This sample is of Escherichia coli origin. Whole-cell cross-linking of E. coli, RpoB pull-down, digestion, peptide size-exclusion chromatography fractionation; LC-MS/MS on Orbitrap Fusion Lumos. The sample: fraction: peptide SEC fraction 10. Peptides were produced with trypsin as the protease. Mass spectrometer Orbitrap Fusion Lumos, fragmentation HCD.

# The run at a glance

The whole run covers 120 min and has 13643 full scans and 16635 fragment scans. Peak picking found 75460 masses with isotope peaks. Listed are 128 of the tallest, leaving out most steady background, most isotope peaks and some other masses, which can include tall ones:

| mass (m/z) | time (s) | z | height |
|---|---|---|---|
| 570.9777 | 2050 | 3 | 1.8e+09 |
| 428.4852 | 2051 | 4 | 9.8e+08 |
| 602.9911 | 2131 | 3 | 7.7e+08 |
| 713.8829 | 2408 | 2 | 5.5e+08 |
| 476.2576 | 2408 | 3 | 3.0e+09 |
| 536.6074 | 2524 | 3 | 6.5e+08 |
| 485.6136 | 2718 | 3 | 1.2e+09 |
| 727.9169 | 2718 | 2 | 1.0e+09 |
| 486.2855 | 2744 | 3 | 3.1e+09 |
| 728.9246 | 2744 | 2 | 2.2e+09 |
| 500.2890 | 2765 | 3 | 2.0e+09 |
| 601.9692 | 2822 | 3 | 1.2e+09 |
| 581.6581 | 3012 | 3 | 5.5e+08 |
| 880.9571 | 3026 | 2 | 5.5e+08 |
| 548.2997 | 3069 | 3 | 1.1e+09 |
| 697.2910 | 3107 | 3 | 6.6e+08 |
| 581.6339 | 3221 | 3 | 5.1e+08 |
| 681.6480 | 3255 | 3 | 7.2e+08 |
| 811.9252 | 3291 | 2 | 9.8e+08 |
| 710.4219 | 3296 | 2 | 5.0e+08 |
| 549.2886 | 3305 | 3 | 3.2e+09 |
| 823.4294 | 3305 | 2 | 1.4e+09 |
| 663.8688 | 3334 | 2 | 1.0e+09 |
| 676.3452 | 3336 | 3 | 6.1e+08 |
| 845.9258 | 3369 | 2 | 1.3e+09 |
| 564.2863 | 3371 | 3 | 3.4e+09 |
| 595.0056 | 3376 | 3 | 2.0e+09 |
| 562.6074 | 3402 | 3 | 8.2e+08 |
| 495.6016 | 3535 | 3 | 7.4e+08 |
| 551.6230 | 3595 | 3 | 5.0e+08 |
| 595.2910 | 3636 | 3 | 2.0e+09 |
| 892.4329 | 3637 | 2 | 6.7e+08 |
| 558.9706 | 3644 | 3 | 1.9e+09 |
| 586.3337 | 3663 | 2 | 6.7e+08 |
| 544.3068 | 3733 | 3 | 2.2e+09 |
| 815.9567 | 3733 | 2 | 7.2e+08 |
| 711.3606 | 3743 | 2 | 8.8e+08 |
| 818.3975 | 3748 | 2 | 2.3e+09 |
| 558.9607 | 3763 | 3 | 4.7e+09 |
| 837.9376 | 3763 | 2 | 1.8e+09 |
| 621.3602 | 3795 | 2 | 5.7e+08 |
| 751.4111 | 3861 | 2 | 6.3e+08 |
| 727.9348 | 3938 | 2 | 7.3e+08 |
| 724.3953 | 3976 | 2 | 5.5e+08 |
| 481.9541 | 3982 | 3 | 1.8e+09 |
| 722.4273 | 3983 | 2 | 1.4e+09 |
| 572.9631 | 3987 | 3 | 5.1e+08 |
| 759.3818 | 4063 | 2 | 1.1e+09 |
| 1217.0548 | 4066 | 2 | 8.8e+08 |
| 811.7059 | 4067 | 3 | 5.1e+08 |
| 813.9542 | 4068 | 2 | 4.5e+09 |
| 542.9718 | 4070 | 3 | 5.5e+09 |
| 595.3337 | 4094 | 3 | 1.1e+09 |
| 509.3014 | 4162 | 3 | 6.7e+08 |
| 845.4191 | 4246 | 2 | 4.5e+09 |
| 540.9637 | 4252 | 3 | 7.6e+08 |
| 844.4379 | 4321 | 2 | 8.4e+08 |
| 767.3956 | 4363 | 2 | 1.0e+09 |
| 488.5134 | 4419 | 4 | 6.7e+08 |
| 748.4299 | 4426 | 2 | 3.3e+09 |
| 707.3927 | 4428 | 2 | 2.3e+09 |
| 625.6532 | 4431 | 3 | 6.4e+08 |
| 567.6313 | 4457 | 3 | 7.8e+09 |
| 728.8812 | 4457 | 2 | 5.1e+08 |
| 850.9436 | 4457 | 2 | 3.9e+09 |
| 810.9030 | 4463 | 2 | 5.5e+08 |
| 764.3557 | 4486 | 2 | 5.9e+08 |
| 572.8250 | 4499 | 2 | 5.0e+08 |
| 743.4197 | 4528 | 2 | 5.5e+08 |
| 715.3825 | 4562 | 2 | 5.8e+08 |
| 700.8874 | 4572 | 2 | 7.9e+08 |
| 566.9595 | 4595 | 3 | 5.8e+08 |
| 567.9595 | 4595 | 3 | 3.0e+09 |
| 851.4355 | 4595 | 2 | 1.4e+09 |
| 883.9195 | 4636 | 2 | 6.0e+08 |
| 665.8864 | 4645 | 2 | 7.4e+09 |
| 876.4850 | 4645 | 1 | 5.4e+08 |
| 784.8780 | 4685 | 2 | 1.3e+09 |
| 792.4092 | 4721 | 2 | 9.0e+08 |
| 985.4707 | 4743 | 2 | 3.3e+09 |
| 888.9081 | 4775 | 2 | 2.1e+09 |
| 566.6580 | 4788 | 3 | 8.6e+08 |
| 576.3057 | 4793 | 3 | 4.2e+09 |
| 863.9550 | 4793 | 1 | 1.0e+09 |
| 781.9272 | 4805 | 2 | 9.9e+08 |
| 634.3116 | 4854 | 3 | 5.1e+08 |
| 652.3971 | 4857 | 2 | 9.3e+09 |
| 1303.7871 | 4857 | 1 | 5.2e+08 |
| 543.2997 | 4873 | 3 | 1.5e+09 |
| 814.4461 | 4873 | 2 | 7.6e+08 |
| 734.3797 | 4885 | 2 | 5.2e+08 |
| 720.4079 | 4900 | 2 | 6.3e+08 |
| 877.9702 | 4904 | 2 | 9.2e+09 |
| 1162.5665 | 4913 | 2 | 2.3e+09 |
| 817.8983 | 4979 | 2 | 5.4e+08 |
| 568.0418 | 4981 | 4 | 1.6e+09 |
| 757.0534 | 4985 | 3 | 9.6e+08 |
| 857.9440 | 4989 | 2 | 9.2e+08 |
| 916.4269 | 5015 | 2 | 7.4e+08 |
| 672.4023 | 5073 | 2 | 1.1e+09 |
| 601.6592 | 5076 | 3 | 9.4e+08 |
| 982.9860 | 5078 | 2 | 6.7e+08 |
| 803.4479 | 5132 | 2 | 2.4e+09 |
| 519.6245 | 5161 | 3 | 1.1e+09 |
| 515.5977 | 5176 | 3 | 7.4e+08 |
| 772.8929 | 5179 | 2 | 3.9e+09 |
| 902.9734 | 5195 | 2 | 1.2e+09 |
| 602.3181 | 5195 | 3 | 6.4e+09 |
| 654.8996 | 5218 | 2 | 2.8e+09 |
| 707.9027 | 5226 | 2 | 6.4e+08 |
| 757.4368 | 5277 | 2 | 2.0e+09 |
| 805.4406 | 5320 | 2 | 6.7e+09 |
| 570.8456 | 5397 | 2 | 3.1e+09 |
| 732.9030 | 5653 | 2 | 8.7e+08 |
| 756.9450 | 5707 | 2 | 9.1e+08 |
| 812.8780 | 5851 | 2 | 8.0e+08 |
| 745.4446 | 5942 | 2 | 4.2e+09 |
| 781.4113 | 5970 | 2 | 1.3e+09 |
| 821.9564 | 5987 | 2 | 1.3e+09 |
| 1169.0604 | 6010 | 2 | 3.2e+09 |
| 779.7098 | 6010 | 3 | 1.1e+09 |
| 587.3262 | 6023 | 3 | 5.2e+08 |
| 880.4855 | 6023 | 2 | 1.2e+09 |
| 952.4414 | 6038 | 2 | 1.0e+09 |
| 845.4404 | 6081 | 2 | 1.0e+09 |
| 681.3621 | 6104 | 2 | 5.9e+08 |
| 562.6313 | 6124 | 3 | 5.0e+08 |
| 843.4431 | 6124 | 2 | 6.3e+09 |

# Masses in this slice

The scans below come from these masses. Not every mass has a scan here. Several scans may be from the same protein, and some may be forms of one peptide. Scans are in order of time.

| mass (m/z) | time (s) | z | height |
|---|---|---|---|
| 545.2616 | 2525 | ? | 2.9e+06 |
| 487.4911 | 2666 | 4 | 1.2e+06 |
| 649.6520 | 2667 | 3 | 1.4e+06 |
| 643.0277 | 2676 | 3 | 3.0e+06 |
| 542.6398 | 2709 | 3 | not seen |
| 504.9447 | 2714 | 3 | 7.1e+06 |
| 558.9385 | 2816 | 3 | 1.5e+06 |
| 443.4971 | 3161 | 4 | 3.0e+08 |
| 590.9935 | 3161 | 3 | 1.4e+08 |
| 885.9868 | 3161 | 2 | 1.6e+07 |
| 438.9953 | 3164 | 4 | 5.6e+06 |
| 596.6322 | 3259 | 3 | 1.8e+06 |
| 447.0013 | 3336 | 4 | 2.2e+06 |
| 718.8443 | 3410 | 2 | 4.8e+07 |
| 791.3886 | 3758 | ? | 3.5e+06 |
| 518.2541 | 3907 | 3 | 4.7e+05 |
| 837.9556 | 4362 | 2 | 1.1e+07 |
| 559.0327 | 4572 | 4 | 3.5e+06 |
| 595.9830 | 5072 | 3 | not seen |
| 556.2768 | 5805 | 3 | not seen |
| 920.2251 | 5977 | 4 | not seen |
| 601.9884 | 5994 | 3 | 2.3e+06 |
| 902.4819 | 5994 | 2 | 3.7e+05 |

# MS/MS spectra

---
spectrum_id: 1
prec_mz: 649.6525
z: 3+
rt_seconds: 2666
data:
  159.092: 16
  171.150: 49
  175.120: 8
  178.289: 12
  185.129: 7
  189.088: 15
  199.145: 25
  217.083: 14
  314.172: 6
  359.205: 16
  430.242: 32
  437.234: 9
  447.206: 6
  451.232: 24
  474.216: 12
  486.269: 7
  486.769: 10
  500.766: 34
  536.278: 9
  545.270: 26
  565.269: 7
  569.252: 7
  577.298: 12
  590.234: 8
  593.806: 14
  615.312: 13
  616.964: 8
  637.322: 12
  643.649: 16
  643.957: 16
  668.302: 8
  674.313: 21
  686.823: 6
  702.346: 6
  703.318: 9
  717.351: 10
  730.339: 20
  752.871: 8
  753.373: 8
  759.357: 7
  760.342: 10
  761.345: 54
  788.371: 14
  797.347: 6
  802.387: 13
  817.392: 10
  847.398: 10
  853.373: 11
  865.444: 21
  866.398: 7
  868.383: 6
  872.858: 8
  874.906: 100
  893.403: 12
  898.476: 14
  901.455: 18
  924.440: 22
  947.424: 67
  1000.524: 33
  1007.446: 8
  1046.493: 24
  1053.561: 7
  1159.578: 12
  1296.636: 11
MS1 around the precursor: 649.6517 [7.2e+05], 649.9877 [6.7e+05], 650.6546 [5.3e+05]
Fragment ions: [(159.092, "immonium W"), (171.150, "a2"), (175.120, "y1"), (189.088, "int. SE-CO"), (199.145, "b2"), (217.083, "int. SE"), (314.172, "b3"), (359.205, "y3"), (430.242, "y4"), (451.232, "b8 2+"), (474.216, "y8 2+"), (500.766, "b9 2+"), (545.270, "y5"), (593.806, "b10 2+"), (637.322, "b11 2+"), (643.649, "precursor-H2O 3+"), (674.313, "y6"), (717.351, "y12 2+"), (752.871, "y13 2+"), (753.373, "y13 2+ M+1"), (759.357, "b13 2+"), (761.345, "y7"), (788.371, "b7"), (817.392, "y14 2+"), (866.398, "y15-NH3 2+"), (874.906, "y15 2+"), (901.455, "b8"), (924.440, "y16 2+"), (947.424, "y8"), (1000.524, "b9"), (1046.493, "y9"), (1159.578, "y10"), (1296.636, "y11")]
Hits: {"VVDEAHHLVWSEDAPSR": "99%"}

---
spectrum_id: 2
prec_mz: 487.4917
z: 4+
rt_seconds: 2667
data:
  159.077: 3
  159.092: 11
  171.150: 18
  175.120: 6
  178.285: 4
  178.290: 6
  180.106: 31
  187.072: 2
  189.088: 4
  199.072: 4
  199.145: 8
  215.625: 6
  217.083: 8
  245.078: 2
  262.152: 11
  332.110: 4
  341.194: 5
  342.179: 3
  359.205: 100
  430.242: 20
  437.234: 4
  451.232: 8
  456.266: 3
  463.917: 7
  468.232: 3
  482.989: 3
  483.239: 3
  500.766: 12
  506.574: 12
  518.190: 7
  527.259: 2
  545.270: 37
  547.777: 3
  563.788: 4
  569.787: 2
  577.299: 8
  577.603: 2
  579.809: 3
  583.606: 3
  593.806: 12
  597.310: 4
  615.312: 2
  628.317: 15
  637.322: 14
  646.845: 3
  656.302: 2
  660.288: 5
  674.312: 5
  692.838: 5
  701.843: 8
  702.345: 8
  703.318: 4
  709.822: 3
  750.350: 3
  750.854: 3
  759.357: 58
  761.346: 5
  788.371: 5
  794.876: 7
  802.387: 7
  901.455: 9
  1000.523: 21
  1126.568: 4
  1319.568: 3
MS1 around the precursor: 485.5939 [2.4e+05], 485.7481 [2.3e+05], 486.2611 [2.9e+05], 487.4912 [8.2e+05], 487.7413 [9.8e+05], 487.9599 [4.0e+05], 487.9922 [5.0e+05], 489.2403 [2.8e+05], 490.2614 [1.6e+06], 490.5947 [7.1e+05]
The same neutral mass as scan 1, at another charge and at about the same time. Recurring here: scan 1's b11 2+, b13 2+, y1, y3, y4, y5, y6 and y7.
Fragment ions: [(159.077, "int. DA-CO"), (159.092, "immonium W"), (171.150, "a2"), (175.120, "y1"), (180.106, "y3 2+"), (187.072, "int. DA"), (189.088, "int. SE-CO"), (199.072, "int. SE-H2O"), (199.145, "b2"), (215.625, "y4 2+"), (217.083, "int. SE"), (245.078, "int. DE"), (262.152, "y2"), (332.110, "int. SED"), (341.194, "y3-H2O"), (342.179, "y3-NH3"), (359.205, "y3"), (430.242, "y4"), (451.232, "b8 2+"), (468.232, "b12 3+"), (482.989, "precursor-H2O 4+"), (483.239, "precursor-NH3 4+"), (500.766, "b9 2+"), (506.574, "b13 3+"), (518.190, "int. WSED"), (527.259, "y5-H2O"), (545.270, "y5"), (583.606, "y15 3+"), (593.806, "b10 2+"), (628.317, "b11-H2O 2+"), (637.322, "b11 2+"), (656.302, "y6-H2O"), (674.312, "y6"), (692.838, "b12-H2O 2+"), (701.843, "b12 2+"), (702.345, "b12 2+ M+1"), (750.350, "b13-H2O 2+"), (750.854, "b13-H2O 2+ M+1"), (759.357, "b13 2+"), (761.346, "y7"), (788.371, "b7"), (794.876, "b14 2+"), (901.455, "b8"), (1000.523, "b9")]
Hits: {"VVDEAHHLVWSEDAPSR": "99%"}

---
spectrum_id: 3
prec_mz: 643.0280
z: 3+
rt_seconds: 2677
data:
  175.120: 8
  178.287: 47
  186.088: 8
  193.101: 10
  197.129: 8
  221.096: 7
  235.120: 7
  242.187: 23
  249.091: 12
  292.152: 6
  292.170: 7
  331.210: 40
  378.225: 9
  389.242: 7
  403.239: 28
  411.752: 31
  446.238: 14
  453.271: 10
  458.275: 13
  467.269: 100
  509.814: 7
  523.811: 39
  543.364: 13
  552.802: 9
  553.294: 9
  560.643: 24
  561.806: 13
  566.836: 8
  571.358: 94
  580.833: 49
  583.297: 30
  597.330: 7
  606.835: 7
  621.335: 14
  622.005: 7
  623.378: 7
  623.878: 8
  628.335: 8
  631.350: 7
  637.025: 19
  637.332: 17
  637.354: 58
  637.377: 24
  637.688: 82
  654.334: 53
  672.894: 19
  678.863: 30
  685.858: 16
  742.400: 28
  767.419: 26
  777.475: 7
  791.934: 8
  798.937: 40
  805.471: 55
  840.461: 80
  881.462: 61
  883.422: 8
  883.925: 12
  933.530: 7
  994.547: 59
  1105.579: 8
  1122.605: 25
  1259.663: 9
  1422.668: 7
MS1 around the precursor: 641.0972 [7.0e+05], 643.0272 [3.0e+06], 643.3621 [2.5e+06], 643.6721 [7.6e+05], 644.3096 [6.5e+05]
Fragment ions: [(175.120, "y1"), (235.120, "int. PH"), (292.152, "y5 2+"), (331.210, "y3"), (403.239, "b7 2+"), (446.238, "y4"), (458.275, "b4"), (467.269, "b8 2+"), (523.811, "b9 2+"), (543.364, "a5"), (552.802, "y10-H2O 2+"), (553.294, "y10-NH3 2+"), (561.806, "y10 2+"), (571.358, "b5"), (580.833, "b10 2+"), (583.297, "y5"), (621.335, "y11-H2O 2+"), (637.025, "precursor-H2O 3+"), (637.354, "precursor-NH3 3+"), (637.377, "b11 2+"), (637.688, "precursor-NH3 3+ M+1"), (654.334, "y6"), (672.894, "b12 2+"), (678.863, "y12 2+"), (767.419, "y7"), (777.475, "a7"), (798.937, "b14 2+"), (805.471, "b7"), (881.462, "y8"), (933.530, "b8"), (994.547, "y9"), (1105.579, "y10-NH3"), (1122.605, "y10"), (1259.663, "y11")]
Hits: {"RTSLIPHQLNIAHDVGR": "99%"}

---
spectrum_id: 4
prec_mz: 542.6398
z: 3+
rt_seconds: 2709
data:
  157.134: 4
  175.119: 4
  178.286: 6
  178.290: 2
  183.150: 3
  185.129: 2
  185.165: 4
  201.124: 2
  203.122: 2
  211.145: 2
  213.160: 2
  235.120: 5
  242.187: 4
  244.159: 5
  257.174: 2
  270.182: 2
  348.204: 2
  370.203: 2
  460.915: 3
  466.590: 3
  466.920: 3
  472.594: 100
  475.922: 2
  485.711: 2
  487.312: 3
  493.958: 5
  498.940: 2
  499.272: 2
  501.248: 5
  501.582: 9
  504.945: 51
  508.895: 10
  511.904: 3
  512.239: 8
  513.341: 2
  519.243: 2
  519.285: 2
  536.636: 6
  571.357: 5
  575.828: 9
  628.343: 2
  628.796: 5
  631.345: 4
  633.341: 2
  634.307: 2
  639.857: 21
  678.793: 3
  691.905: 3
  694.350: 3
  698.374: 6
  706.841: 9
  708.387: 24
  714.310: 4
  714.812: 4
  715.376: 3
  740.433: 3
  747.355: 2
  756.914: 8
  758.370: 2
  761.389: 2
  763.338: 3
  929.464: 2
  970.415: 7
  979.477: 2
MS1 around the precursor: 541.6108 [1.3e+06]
Fragment ions: [(175.119, "y1"), (183.150, "a2"), (211.145, "b2"), (244.159, "y4 2+"), (348.204, "b3"), (370.203, "y6 2+"), (472.594, "y12 3+"), (487.312, "y4"), (504.945, "y13 3+"), (519.285, "y9 2+"), (536.636, "precursor-H2O 3+"), (575.828, "y10 2+"), (631.345, "y11-NH3 2+"), (639.857, "y11 2+"), (708.387, "y12 2+"), (756.914, "y13 2+")]
Hits: {"IPHQLNIAHDVGRR": "99%"}

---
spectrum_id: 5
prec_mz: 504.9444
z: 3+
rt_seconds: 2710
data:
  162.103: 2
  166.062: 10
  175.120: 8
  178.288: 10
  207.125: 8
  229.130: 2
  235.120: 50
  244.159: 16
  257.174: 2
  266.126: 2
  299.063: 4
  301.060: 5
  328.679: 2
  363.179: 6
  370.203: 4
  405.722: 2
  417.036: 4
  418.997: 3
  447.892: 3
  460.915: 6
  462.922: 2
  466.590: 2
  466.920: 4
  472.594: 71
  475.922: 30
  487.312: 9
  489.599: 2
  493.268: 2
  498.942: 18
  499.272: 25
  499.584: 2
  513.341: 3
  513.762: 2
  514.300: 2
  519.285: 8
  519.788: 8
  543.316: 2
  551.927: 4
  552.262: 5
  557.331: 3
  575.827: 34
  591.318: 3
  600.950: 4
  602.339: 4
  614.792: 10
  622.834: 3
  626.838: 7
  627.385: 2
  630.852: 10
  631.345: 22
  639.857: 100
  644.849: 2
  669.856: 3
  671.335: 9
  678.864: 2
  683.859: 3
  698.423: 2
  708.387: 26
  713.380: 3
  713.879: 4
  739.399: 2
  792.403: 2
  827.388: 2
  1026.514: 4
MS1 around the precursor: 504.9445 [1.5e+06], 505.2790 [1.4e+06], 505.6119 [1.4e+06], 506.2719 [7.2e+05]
Compared with scan 4, the neutral mass is about 113.09 Da lighter. Recurring here: scan 4's y4, y4 2+, y6 2+, y9 2+, y10 2+, y11 2+, y12 2+ and y12 3+. Moved by the same mass: scan 4's b3 to 235.120 (b2 here).
Fragment ions: [(175.120, "y1"), (207.125, "a2"), (235.120, "b2"), (244.159, "y4 2+"), (266.126, "int. HQ"), (363.179, "b3"), (370.203, "y6 2+"), (405.722, "y7 2+"), (472.594, "y12 3+"), (487.312, "y4"), (498.942, "precursor-H2O 3+"), (499.272, "precursor-NH3 3+"), (513.762, "b9 2+"), (519.285, "y9 2+"), (519.788, "y9 2+ M+1"), (575.827, "y10 2+"), (602.339, "y5"), (630.852, "y11-H2O 2+"), (631.345, "y11-NH3 2+"), (639.857, "y11 2+"), (669.856, "b12 2+"), (708.387, "y12 2+"), (739.399, "y6"), (1026.514, "b9")]
Hits: {"PHQLNIAHDVGRR": "99%"}

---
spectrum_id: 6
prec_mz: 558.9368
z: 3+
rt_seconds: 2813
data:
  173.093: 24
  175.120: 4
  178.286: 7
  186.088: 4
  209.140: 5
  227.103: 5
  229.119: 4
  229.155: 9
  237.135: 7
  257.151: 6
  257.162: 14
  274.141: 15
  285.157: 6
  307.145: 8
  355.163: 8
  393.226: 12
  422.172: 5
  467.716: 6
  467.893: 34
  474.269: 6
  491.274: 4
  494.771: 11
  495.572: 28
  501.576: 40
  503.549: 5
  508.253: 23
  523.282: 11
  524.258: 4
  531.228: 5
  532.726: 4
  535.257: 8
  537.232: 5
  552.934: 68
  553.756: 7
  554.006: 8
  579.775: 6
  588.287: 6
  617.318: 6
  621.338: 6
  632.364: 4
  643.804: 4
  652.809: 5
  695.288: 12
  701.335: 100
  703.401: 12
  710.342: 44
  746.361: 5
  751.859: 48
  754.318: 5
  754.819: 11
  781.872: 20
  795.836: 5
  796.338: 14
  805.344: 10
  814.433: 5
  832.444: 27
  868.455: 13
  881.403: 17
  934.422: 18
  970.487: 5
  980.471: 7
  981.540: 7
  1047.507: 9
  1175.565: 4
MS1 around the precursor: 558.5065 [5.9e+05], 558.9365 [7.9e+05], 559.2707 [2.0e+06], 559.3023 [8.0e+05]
Fragment ions: [(173.093, "b2"), (175.120, "y1"), (227.103, "int. PE"), (274.141, "b3"), (355.163, "int. PEQ"), (393.226, "y3"), (467.716, "y8 2+"), (467.893, "y12 3+"), (501.576, "y13 3+"), (524.258, "y9 2+"), (552.934, "precursor-H2O 3+"), (579.775, "y10-NH3 2+"), (588.287, "y10 2+"), (617.318, "y5"), (643.804, "y11-H2O 2+"), (652.809, "y11 2+"), (701.335, "y12 2+"), (746.361, "y6"), (751.859, "y13 2+"), (934.422, "y8"), (1047.507, "y9"), (1175.565, "y10")]
Hits: {"TATPEQLGMESHFAR": "99%"}

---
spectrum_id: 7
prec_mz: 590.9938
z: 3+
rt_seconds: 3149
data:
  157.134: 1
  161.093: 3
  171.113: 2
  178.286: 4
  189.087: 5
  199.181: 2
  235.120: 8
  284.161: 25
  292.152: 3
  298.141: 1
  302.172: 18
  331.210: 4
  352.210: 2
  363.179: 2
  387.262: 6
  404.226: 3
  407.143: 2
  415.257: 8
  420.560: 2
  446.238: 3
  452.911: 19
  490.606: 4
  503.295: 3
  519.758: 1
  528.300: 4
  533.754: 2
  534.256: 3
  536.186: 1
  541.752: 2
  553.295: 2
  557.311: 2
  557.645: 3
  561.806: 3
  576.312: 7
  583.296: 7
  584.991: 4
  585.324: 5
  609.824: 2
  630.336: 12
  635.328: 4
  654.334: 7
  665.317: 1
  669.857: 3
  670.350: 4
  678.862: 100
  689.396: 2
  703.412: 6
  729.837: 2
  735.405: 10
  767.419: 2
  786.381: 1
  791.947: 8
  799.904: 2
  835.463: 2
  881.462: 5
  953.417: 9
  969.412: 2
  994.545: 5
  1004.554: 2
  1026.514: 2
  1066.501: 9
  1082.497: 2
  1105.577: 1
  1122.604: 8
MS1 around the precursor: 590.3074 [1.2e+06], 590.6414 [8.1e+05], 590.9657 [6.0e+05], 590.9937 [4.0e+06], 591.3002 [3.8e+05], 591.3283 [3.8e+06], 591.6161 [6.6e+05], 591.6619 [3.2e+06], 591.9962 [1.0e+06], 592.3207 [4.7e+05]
Compared with scan 3, the neutral mass is about 156.10 Da lighter. Shared peaks include that scan's y5 2+, y6, y7, y8, y9, y10, y10 2+ and y12 2+. Shifted by that mass: that scan's b4 to 302.172 (b3 here), b5 to 415.257 (b4 here).
Fragment ions: [(161.093, "a2"), (189.087, "b2"), (235.120, "int. PH"), (284.161, "b3-H2O"), (292.152, "y5 2+"), (302.172, "b3"), (331.210, "y3"), (363.179, "int. PHQ"), (387.262, "a4"), (415.257, "b4"), (446.238, "y4"), (490.606, "y13 3+"), (528.300, "y14 3+"), (553.295, "y10-NH3 2+"), (557.311, "y15 3+"), (557.645, "y15 3+ M+1"), (561.806, "y10 2+"), (583.296, "y5"), (584.991, "precursor-H2O 3+"), (585.324, "precursor-NH3 3+"), (630.336, "y11 2+"), (654.334, "y6"), (669.857, "y12-H2O 2+"), (670.350, "y12-NH3 2+"), (678.862, "y12 2+"), (735.405, "y13 2+"), (767.419, "y7"), (791.947, "y14 2+"), (835.463, "y15 2+"), (881.462, "y8"), (994.545, "y9"), (1004.554, "b9"), (1105.577, "y10-NH3"), (1122.604, "y10")]
Hits: {"TSLIPHQLNIAHDVGR": "99%"}
Further peaks fit a co-eluting peptide: AVVM[Oxidation]DHDANIISVSQR, charge 3, m/z 590.97; its peaks: b2 171.113, y5 576.312, y6 689.396, b9 969.412, b10 1082.497

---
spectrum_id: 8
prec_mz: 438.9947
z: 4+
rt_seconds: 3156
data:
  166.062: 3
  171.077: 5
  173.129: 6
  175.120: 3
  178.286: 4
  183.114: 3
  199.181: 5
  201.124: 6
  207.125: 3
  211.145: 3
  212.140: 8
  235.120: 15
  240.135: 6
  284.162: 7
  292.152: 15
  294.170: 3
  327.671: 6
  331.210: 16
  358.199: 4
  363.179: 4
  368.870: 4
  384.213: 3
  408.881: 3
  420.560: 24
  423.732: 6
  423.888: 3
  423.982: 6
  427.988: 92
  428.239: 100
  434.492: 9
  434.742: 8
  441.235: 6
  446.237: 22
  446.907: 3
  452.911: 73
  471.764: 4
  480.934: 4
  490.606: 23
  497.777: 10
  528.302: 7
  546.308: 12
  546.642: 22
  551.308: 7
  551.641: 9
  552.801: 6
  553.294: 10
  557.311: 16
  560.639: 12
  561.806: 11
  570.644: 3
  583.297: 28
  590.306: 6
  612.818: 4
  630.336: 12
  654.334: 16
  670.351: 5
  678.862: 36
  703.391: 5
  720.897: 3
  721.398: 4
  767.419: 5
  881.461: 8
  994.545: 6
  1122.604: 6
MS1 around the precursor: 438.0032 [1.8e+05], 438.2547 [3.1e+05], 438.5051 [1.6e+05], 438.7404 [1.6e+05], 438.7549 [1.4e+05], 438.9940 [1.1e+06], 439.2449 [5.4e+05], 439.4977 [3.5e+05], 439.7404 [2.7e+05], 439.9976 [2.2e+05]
Against scan 7, this peptide measures about 18.01 Da lighter. Shared peaks include scan 7's y9, y10, y10 2+, y11 2+, y12 2+, y13 3+, y14 3+ and y15 3+. Shifted by that mass: scan 7's b2 to 171.077, b3 to 284.162.
Fragment ions: [(171.077, "b2"), (173.129, "int. SL-CO"), (175.120, "y1"), (183.114, "int. SL-H2O"), (201.124, "int. SL"), (207.125, "int. PH-CO"), (211.145, "int. IP"), (235.120, "int. PH"), (284.162, "b3"), (292.152, "y5 2+"), (327.671, "y6 2+"), (331.210, "y3"), (363.179, "int. PHQ"), (384.213, "y7 2+"), (420.560, "y11 3+"), (428.239, "b8-NH3 2+"), (434.492, "precursor-H2O 4+"), (434.742, "precursor-NH3 4+"), (441.235, "y8 2+"), (446.237, "y4"), (452.911, "y12 3+"), (490.606, "y13 3+"), (497.777, "y9 2+"), (528.302, "y14 3+"), (552.801, "y10-H2O 2+"), (553.294, "y10-NH3 2+"), (557.311, "y15 3+"), (561.806, "y10 2+"), (583.297, "y5"), (590.306, "int. PHQLN"), (630.336, "y11 2+"), (654.334, "y6"), (670.351, "y12-NH3 2+"), (678.862, "y12 2+"), (703.391, "int. PHQLNI"), (767.419, "y7"), (881.461, "y8"), (994.545, "y9"), (1122.604, "y10")]
Hits: {"T[Dehydrated]SLIPHQLNIAHDVGR": "50%", "TS[Dehydrated]LIPHQLNIAHDVGR": "40%"}
The doubt is over which residue is modified.

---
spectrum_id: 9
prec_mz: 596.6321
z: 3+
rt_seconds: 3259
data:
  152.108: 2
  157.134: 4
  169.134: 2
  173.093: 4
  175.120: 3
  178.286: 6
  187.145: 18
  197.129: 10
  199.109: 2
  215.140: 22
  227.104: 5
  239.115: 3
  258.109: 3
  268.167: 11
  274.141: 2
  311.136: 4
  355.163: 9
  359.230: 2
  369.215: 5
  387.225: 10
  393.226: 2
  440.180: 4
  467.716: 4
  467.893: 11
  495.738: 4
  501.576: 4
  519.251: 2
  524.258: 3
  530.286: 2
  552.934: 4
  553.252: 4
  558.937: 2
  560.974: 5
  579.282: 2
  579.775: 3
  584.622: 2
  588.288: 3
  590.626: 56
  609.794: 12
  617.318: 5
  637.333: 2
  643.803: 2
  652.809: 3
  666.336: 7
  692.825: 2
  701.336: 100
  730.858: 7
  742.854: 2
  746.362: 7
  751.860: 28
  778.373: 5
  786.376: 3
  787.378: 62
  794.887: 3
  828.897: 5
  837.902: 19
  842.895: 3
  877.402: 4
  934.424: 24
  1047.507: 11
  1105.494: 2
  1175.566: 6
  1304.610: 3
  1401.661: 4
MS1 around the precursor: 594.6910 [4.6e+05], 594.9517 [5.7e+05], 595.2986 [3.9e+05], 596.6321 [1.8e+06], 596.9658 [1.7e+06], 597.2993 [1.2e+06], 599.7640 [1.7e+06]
Relative to scan 6, the neutral mass is about 113.09 Da heavier. Recurring here: that scan's y9, y9 2+, y10, y10 2+, y11 2+, y12 2+, y13 2+ and y13 3+. Moved by the same mass: scan 6's b3 to 387.225 (b4 here).
Fragment ions: [(173.093, "int. TA"), (175.120, "y1"), (187.145, "a2"), (197.129, "b2-H2O"), (199.109, "int. TP"), (215.140, "b2"), (227.104, "int. PE"), (258.109, "int. EQ"), (268.167, "b3-H2O"), (274.141, "int. TAT"), (355.163, "int. PEQ"), (359.230, "a4"), (369.215, "b4-H2O"), (387.225, "b4"), (393.226, "y3"), (467.716, "y8 2+"), (501.576, "y13 3+"), (524.258, "y9 2+"), (530.286, "y4"), (558.937, "y15 3+"), (579.282, "y10-H2O 2+"), (579.775, "y10-NH3 2+"), (588.288, "y10 2+"), (590.626, "precursor-H2O 3+"), (617.318, "y5"), (643.803, "y11-H2O 2+"), (652.809, "y11 2+"), (692.825, "y12-NH3 2+"), (701.336, "y12 2+"), (742.854, "y13-H2O 2+"), (746.362, "y6"), (751.860, "y13 2+"), (778.373, "y14-H2O 2+"), (787.378, "y14 2+"), (828.897, "y15-H2O 2+"), (837.902, "y15 2+"), (877.402, "y7"), (934.424, "y8"), (1047.507, "y9"), (1175.566, "y10"), (1304.610, "y11"), (1401.661, "y12")]
Hits: {"LTATPEQLGMESHFAR": "99%"}

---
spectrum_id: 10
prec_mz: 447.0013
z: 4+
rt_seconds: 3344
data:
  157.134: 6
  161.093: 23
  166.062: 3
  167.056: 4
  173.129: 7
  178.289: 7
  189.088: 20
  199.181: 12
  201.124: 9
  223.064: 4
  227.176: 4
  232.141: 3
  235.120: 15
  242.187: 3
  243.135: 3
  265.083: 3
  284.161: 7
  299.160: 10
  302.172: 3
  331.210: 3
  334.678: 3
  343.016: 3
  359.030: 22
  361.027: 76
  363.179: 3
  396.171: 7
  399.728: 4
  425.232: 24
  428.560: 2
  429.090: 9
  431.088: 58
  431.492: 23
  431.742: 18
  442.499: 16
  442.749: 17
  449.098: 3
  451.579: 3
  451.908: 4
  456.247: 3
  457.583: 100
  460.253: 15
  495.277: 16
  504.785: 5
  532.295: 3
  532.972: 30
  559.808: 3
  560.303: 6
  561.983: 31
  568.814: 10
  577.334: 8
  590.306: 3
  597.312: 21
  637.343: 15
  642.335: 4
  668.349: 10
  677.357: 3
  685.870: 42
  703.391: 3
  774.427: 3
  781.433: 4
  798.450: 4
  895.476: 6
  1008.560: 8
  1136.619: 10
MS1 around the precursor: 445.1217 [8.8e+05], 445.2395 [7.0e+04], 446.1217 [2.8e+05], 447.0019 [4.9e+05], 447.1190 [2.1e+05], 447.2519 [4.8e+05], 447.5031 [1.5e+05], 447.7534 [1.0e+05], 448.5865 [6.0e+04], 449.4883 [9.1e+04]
Fragment ions: no assignments
Hits: unknown

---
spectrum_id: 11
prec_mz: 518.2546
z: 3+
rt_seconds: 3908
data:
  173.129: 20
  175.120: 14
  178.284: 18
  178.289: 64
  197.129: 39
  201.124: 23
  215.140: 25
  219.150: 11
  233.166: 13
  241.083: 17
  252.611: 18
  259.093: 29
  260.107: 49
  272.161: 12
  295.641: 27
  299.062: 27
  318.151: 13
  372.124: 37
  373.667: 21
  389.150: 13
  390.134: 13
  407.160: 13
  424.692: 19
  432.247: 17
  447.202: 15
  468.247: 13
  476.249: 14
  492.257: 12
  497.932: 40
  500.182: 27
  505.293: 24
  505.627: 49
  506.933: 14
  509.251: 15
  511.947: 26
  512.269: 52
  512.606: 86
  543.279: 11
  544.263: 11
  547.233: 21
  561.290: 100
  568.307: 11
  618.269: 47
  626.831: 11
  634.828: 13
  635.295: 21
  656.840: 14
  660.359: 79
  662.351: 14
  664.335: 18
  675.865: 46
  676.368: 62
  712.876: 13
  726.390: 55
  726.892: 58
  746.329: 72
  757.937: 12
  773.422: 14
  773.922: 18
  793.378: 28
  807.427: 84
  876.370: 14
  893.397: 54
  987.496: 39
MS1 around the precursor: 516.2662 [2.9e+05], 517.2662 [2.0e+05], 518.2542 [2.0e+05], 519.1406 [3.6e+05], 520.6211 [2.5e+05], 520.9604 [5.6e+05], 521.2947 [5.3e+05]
Fragment ions: no assignments
Hits: no reliable match

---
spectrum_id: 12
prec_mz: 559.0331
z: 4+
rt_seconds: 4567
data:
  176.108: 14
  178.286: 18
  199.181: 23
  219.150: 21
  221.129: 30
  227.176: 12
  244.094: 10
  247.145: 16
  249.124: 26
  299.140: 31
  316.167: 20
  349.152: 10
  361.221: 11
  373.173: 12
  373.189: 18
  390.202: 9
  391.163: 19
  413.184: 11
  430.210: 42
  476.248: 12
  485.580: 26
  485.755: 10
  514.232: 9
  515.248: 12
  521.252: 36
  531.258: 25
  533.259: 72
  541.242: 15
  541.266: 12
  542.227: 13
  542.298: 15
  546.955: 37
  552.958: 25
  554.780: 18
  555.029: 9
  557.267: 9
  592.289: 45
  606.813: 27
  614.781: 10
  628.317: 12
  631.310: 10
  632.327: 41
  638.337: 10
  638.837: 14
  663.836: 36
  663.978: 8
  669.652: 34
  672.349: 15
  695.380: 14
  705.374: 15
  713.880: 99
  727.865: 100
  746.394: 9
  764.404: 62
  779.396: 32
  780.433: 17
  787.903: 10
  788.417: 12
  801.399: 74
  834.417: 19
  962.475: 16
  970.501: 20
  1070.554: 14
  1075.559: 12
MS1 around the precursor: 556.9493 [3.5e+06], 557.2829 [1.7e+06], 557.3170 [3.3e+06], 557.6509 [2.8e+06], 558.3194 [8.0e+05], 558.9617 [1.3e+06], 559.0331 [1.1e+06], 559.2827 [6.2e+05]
Fragment ions: [(199.181, "a2"), (227.176, "b2"), (390.202, "y6 2+"), (485.580, "b12 3+"), (515.248, "y4-H2O"), (533.259, "y4"), (554.780, "b9 2+"), (628.317, "b10 2+"), (631.310, "y15 3+"), (632.327, "y5"), (663.836, "b11 2+"), (669.652, "y16 3+"), (727.865, "b12 2+"), (779.396, "y6"), (801.399, "b13 2+")]
Hits: {"LLDPNRFHDFAQFVEEQK": "90%"}
Further peaks fit a co-eluting peptide: FTTIHIQELAC[Carbamidomethyl]VSR, charge 3, m/z 558.96; its peaks: b2 249.124, y3 361.221, y4 521.252, y5 592.289, y6 705.374, y7 834.417, y8 962.475, b8 970.501, y9 1075.559

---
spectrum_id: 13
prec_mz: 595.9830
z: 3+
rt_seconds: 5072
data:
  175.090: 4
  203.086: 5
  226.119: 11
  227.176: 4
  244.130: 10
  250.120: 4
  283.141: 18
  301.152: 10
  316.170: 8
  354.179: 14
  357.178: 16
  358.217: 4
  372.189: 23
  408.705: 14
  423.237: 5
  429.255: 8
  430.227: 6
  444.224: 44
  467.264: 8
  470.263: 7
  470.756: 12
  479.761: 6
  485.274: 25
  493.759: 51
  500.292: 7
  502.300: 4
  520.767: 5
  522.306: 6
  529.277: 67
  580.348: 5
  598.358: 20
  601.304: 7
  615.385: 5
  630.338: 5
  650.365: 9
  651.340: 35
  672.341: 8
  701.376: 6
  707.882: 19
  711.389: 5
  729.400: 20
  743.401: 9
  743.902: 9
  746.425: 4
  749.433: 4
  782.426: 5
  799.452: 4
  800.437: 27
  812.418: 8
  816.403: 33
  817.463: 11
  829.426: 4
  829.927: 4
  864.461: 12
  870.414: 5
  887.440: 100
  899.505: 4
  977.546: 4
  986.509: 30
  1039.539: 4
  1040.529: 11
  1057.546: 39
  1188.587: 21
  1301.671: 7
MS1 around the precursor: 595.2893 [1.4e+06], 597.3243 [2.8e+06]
Fragment ions: [(175.090, "int. AM-CO"), (203.086, "int. AM"), (226.119, "y2-H2O"), (227.176, "int. LL"), (244.130, "y2"), (250.120, "a2"), (283.141, "y3-H2O"), (301.152, "y3"), (316.170, "int. AML"), (354.179, "y4-H2O"), (357.178, "int. VADA"), (358.217, "int. MLL"), (372.189, "y4"), (408.705, "b7 2+"), (429.255, "int. AMLL"), (444.224, "b8 2+"), (485.274, "y5"), (493.759, "b9 2+"), (520.767, "b10-NH3 2+"), (529.277, "b10 2+"), (598.358, "y6"), (630.338, "b5"), (651.340, "b12 2+"), (701.376, "b6"), (707.882, "b13 2+"), (729.400, "y7"), (743.401, "b14 2+"), (743.902, "b14 2+ M+1"), (800.437, "y8"), (816.403, "b7"), (870.414, "b8-NH3"), (887.440, "b8"), (899.505, "y9"), (986.509, "b9"), (1039.539, "b10-H2O"), (1040.529, "b10-NH3"), (1057.546, "b10"), (1188.587, "b11"), (1301.671, "b12")]
Hits: {"NYRPVADAVAMLLAGN[Ammonia-loss]K": "75%"}

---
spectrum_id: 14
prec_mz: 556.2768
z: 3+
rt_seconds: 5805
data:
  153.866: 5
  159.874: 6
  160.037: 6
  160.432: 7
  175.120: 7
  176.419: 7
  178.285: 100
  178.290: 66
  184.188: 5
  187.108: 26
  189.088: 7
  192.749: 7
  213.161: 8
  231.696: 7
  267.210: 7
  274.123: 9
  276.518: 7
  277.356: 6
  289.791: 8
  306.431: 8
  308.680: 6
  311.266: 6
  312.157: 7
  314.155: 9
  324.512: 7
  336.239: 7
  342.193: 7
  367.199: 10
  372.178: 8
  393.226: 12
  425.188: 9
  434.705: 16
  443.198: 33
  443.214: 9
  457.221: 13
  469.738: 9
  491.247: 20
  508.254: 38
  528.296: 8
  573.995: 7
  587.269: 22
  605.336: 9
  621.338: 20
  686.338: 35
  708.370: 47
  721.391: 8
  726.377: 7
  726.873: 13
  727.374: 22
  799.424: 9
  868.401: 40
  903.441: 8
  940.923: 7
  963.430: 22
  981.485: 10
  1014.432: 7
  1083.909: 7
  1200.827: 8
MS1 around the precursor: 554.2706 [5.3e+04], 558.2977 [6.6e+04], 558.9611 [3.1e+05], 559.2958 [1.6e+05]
Fragment ions: [(175.120, "y1"), (189.088, "a2"), (393.226, "y3"), (434.705, "y7 2+"), (491.247, "y8 2+"), (508.254, "y4"), (587.269, "b5"), (621.338, "y5"), (686.338, "b6"), (708.370, "y6"), (799.424, "b7"), (868.401, "y7"), (981.485, "y8")]
Hits: {"DTEQLVIC[Carbamidomethyl]SLDFAR": "99%"}

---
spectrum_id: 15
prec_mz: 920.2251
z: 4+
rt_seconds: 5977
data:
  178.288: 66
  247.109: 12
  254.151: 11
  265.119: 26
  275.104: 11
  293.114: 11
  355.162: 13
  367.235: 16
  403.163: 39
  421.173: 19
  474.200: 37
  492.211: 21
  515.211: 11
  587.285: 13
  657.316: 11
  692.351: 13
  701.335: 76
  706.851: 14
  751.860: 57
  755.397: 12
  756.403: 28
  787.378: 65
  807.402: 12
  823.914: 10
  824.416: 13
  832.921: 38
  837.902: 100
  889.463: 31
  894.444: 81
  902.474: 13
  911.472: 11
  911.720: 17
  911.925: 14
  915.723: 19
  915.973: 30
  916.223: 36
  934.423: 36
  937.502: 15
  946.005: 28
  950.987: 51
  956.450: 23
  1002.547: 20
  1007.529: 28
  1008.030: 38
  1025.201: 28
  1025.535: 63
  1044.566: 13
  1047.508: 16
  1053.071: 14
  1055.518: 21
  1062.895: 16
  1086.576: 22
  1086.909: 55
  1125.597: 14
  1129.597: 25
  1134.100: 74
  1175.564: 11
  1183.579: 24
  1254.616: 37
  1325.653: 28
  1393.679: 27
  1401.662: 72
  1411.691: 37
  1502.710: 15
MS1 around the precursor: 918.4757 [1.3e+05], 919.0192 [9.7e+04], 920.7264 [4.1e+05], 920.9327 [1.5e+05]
Against scan 9, this peptide measures about 1890.00 Da heavier. Shared peaks include scan 9's y8, y9, y12, y12 2+, y13 2+, y14 2+ and y15 2+.
Fragment ions: [(254.151, "int. VPG"), (265.119, "a2"), (275.104, "b2-H2O"), (293.114, "b2"), (355.162, "int. PEQ"), (367.235, "int. PGVL"), (403.163, "b3-H2O"), (421.173, "b3"), (474.200, "b4-H2O"), (492.211, "b4"), (587.285, "b5-H2O"), (701.335, "y12 2+"), (751.860, "y13 2+"), (756.403, "y21 3+"), (787.378, "y14 2+"), (823.914, "b15-H2O 2+"), (824.416, "b15-H2O 2+ M+1"), (832.921, "b15 2+"), (837.902, "y15 2+"), (889.463, "b16 2+"), (894.444, "y16 2+"), (915.723, "precursor-H2O 4+"), (915.973, "precursor-NH3 4+"), (916.223, "precursor-NH3 4+ M+1"), (934.423, "y8"), (946.005, "b17 2+"), (950.987, "y17 2+"), (1002.547, "b18 2+"), (1007.529, "y18 2+"), (1008.030, "y18 2+ M+1"), (1025.201, "y28 3+"), (1025.535, "y28 3+ M+1"), (1044.566, "b19-NH3 2+"), (1047.508, "y9"), (1053.071, "b19 2+"), (1062.895, "y29 3+"), (1086.576, "y30 3+"), (1086.909, "y30 3+ M+1"), (1125.597, "y21-NH3 2+"), (1134.100, "y21 2+"), (1175.564, "b10"), (1393.679, "b12-H2O"), (1401.662, "y12"), (1411.691, "b12"), (1502.710, "y13")]
Hits: {"EYQAIEQLAEHVPGVLLLTATPEQLGMESHFAR": "90%"}

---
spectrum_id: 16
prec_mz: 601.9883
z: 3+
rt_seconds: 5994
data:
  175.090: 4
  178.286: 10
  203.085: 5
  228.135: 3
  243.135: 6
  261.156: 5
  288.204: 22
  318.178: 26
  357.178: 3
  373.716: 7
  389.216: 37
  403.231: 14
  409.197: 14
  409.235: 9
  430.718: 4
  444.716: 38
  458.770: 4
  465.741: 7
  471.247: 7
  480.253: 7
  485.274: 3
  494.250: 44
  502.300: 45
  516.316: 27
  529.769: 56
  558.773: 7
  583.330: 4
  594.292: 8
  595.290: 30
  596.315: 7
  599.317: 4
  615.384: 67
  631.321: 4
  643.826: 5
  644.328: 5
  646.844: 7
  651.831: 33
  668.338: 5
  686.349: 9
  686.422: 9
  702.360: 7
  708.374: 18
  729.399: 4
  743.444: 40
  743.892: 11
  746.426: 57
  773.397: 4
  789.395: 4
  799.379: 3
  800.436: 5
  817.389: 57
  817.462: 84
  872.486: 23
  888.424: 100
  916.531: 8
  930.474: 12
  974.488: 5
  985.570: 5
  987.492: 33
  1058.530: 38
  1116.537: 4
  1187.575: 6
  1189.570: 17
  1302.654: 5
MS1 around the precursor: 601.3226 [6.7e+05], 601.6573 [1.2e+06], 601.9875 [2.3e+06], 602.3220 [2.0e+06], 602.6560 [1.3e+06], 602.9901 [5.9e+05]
Fragment ions: [(175.090, "int. AM-CO"), (203.085, "int. AM"), (261.156, "y2"), (318.178, "y3"), (357.178, "int. VADA"), (373.716, "y7 2+"), (389.216, "y4"), (409.197, "b7 2+"), (409.235, "y8 2+"), (444.716, "b8 2+"), (458.770, "y9 2+"), (485.274, "y5-NH3"), (494.250, "b9 2+"), (502.300, "y5"), (529.769, "b10 2+"), (595.290, "b11 2+"), (596.315, "precursor-NH3 3+"), (615.384, "y6"), (631.321, "b5"), (651.831, "b12 2+"), (702.360, "b6"), (708.374, "b13 2+"), (729.399, "y7-NH3"), (743.892, "b14 2+"), (746.426, "y7"), (789.395, "a7"), (799.379, "b7-H2O"), (800.436, "y8-NH3"), (817.389, "b7"), (817.462, "y8"), (888.424, "b8"), (916.531, "y9"), (987.492, "b9"), (1058.530, "b10"), (1189.570, "b11"), (1302.654, "b12")]
Hits: {"N[Deamidated]YRPVADAVAMLLAGNK": "90%"}

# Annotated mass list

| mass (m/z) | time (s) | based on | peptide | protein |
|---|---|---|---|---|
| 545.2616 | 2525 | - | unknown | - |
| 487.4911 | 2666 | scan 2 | VVDEAHHLVWSEDAPSR | rapA |
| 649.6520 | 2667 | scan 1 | VVDEAHHLVWSEDAPSR | rapA |
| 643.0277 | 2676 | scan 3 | RTSLIPHQLNIAHDVGR | rapA |
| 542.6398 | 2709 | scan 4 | IPHQLNIAHDVGRR | rapA |
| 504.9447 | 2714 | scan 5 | PHQLNIAHDVGRR | rapA |
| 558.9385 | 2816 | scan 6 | TATPEQLGMESHFAR | rapA |
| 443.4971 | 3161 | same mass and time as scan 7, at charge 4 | TSLIPHQLNIAHDVGR | rapA |
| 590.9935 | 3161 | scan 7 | TSLIPHQLNIAHDVGR | rapA |
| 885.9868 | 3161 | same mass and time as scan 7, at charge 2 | TSLIPHQLNIAHDVGR | rapA |
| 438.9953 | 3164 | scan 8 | T[Dehydrated]SLIPHQLNIAHDVGR (site uncertain) | rapA |
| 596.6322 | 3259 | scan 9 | LTATPEQLGMESHFAR | rapA |
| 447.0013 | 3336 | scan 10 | unknown | - |
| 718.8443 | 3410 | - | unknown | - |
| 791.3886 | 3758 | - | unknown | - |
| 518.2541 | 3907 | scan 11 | unknown | - |
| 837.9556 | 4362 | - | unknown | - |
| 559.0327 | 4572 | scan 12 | LLDPNRFHDFAQFVEEQK | rapA |
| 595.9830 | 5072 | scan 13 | NYRPVADAVAMLLAGN[Ammonia-loss]K (uncertain) | rapA, if the peptide is right |
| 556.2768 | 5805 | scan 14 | DTEQLVIC[Carbamidomethyl]SLDFAR | rapA |
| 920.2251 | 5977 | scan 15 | EYQAIEQLAEHVPGVLLLTATPEQLGMESHFAR | rapA |
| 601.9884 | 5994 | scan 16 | N[Deamidated]YRPVADAVAMLLAGNK | rapA |
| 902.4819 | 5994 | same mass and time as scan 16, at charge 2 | N[Deamidated]YRPVADAVAMLLAGNK | rapA |

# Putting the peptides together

- Scans 1, 2, 3, 4, 5, 6, 7, 8, 9, 12, 14, 15 and 16: 11 peptides of RNA polymerase-associated protein RapA (rapA, P60241). These scans cover residues 151-168, 247-260, 278-327 and 330-364 of its 968 residues. Scan 13 may belong here too.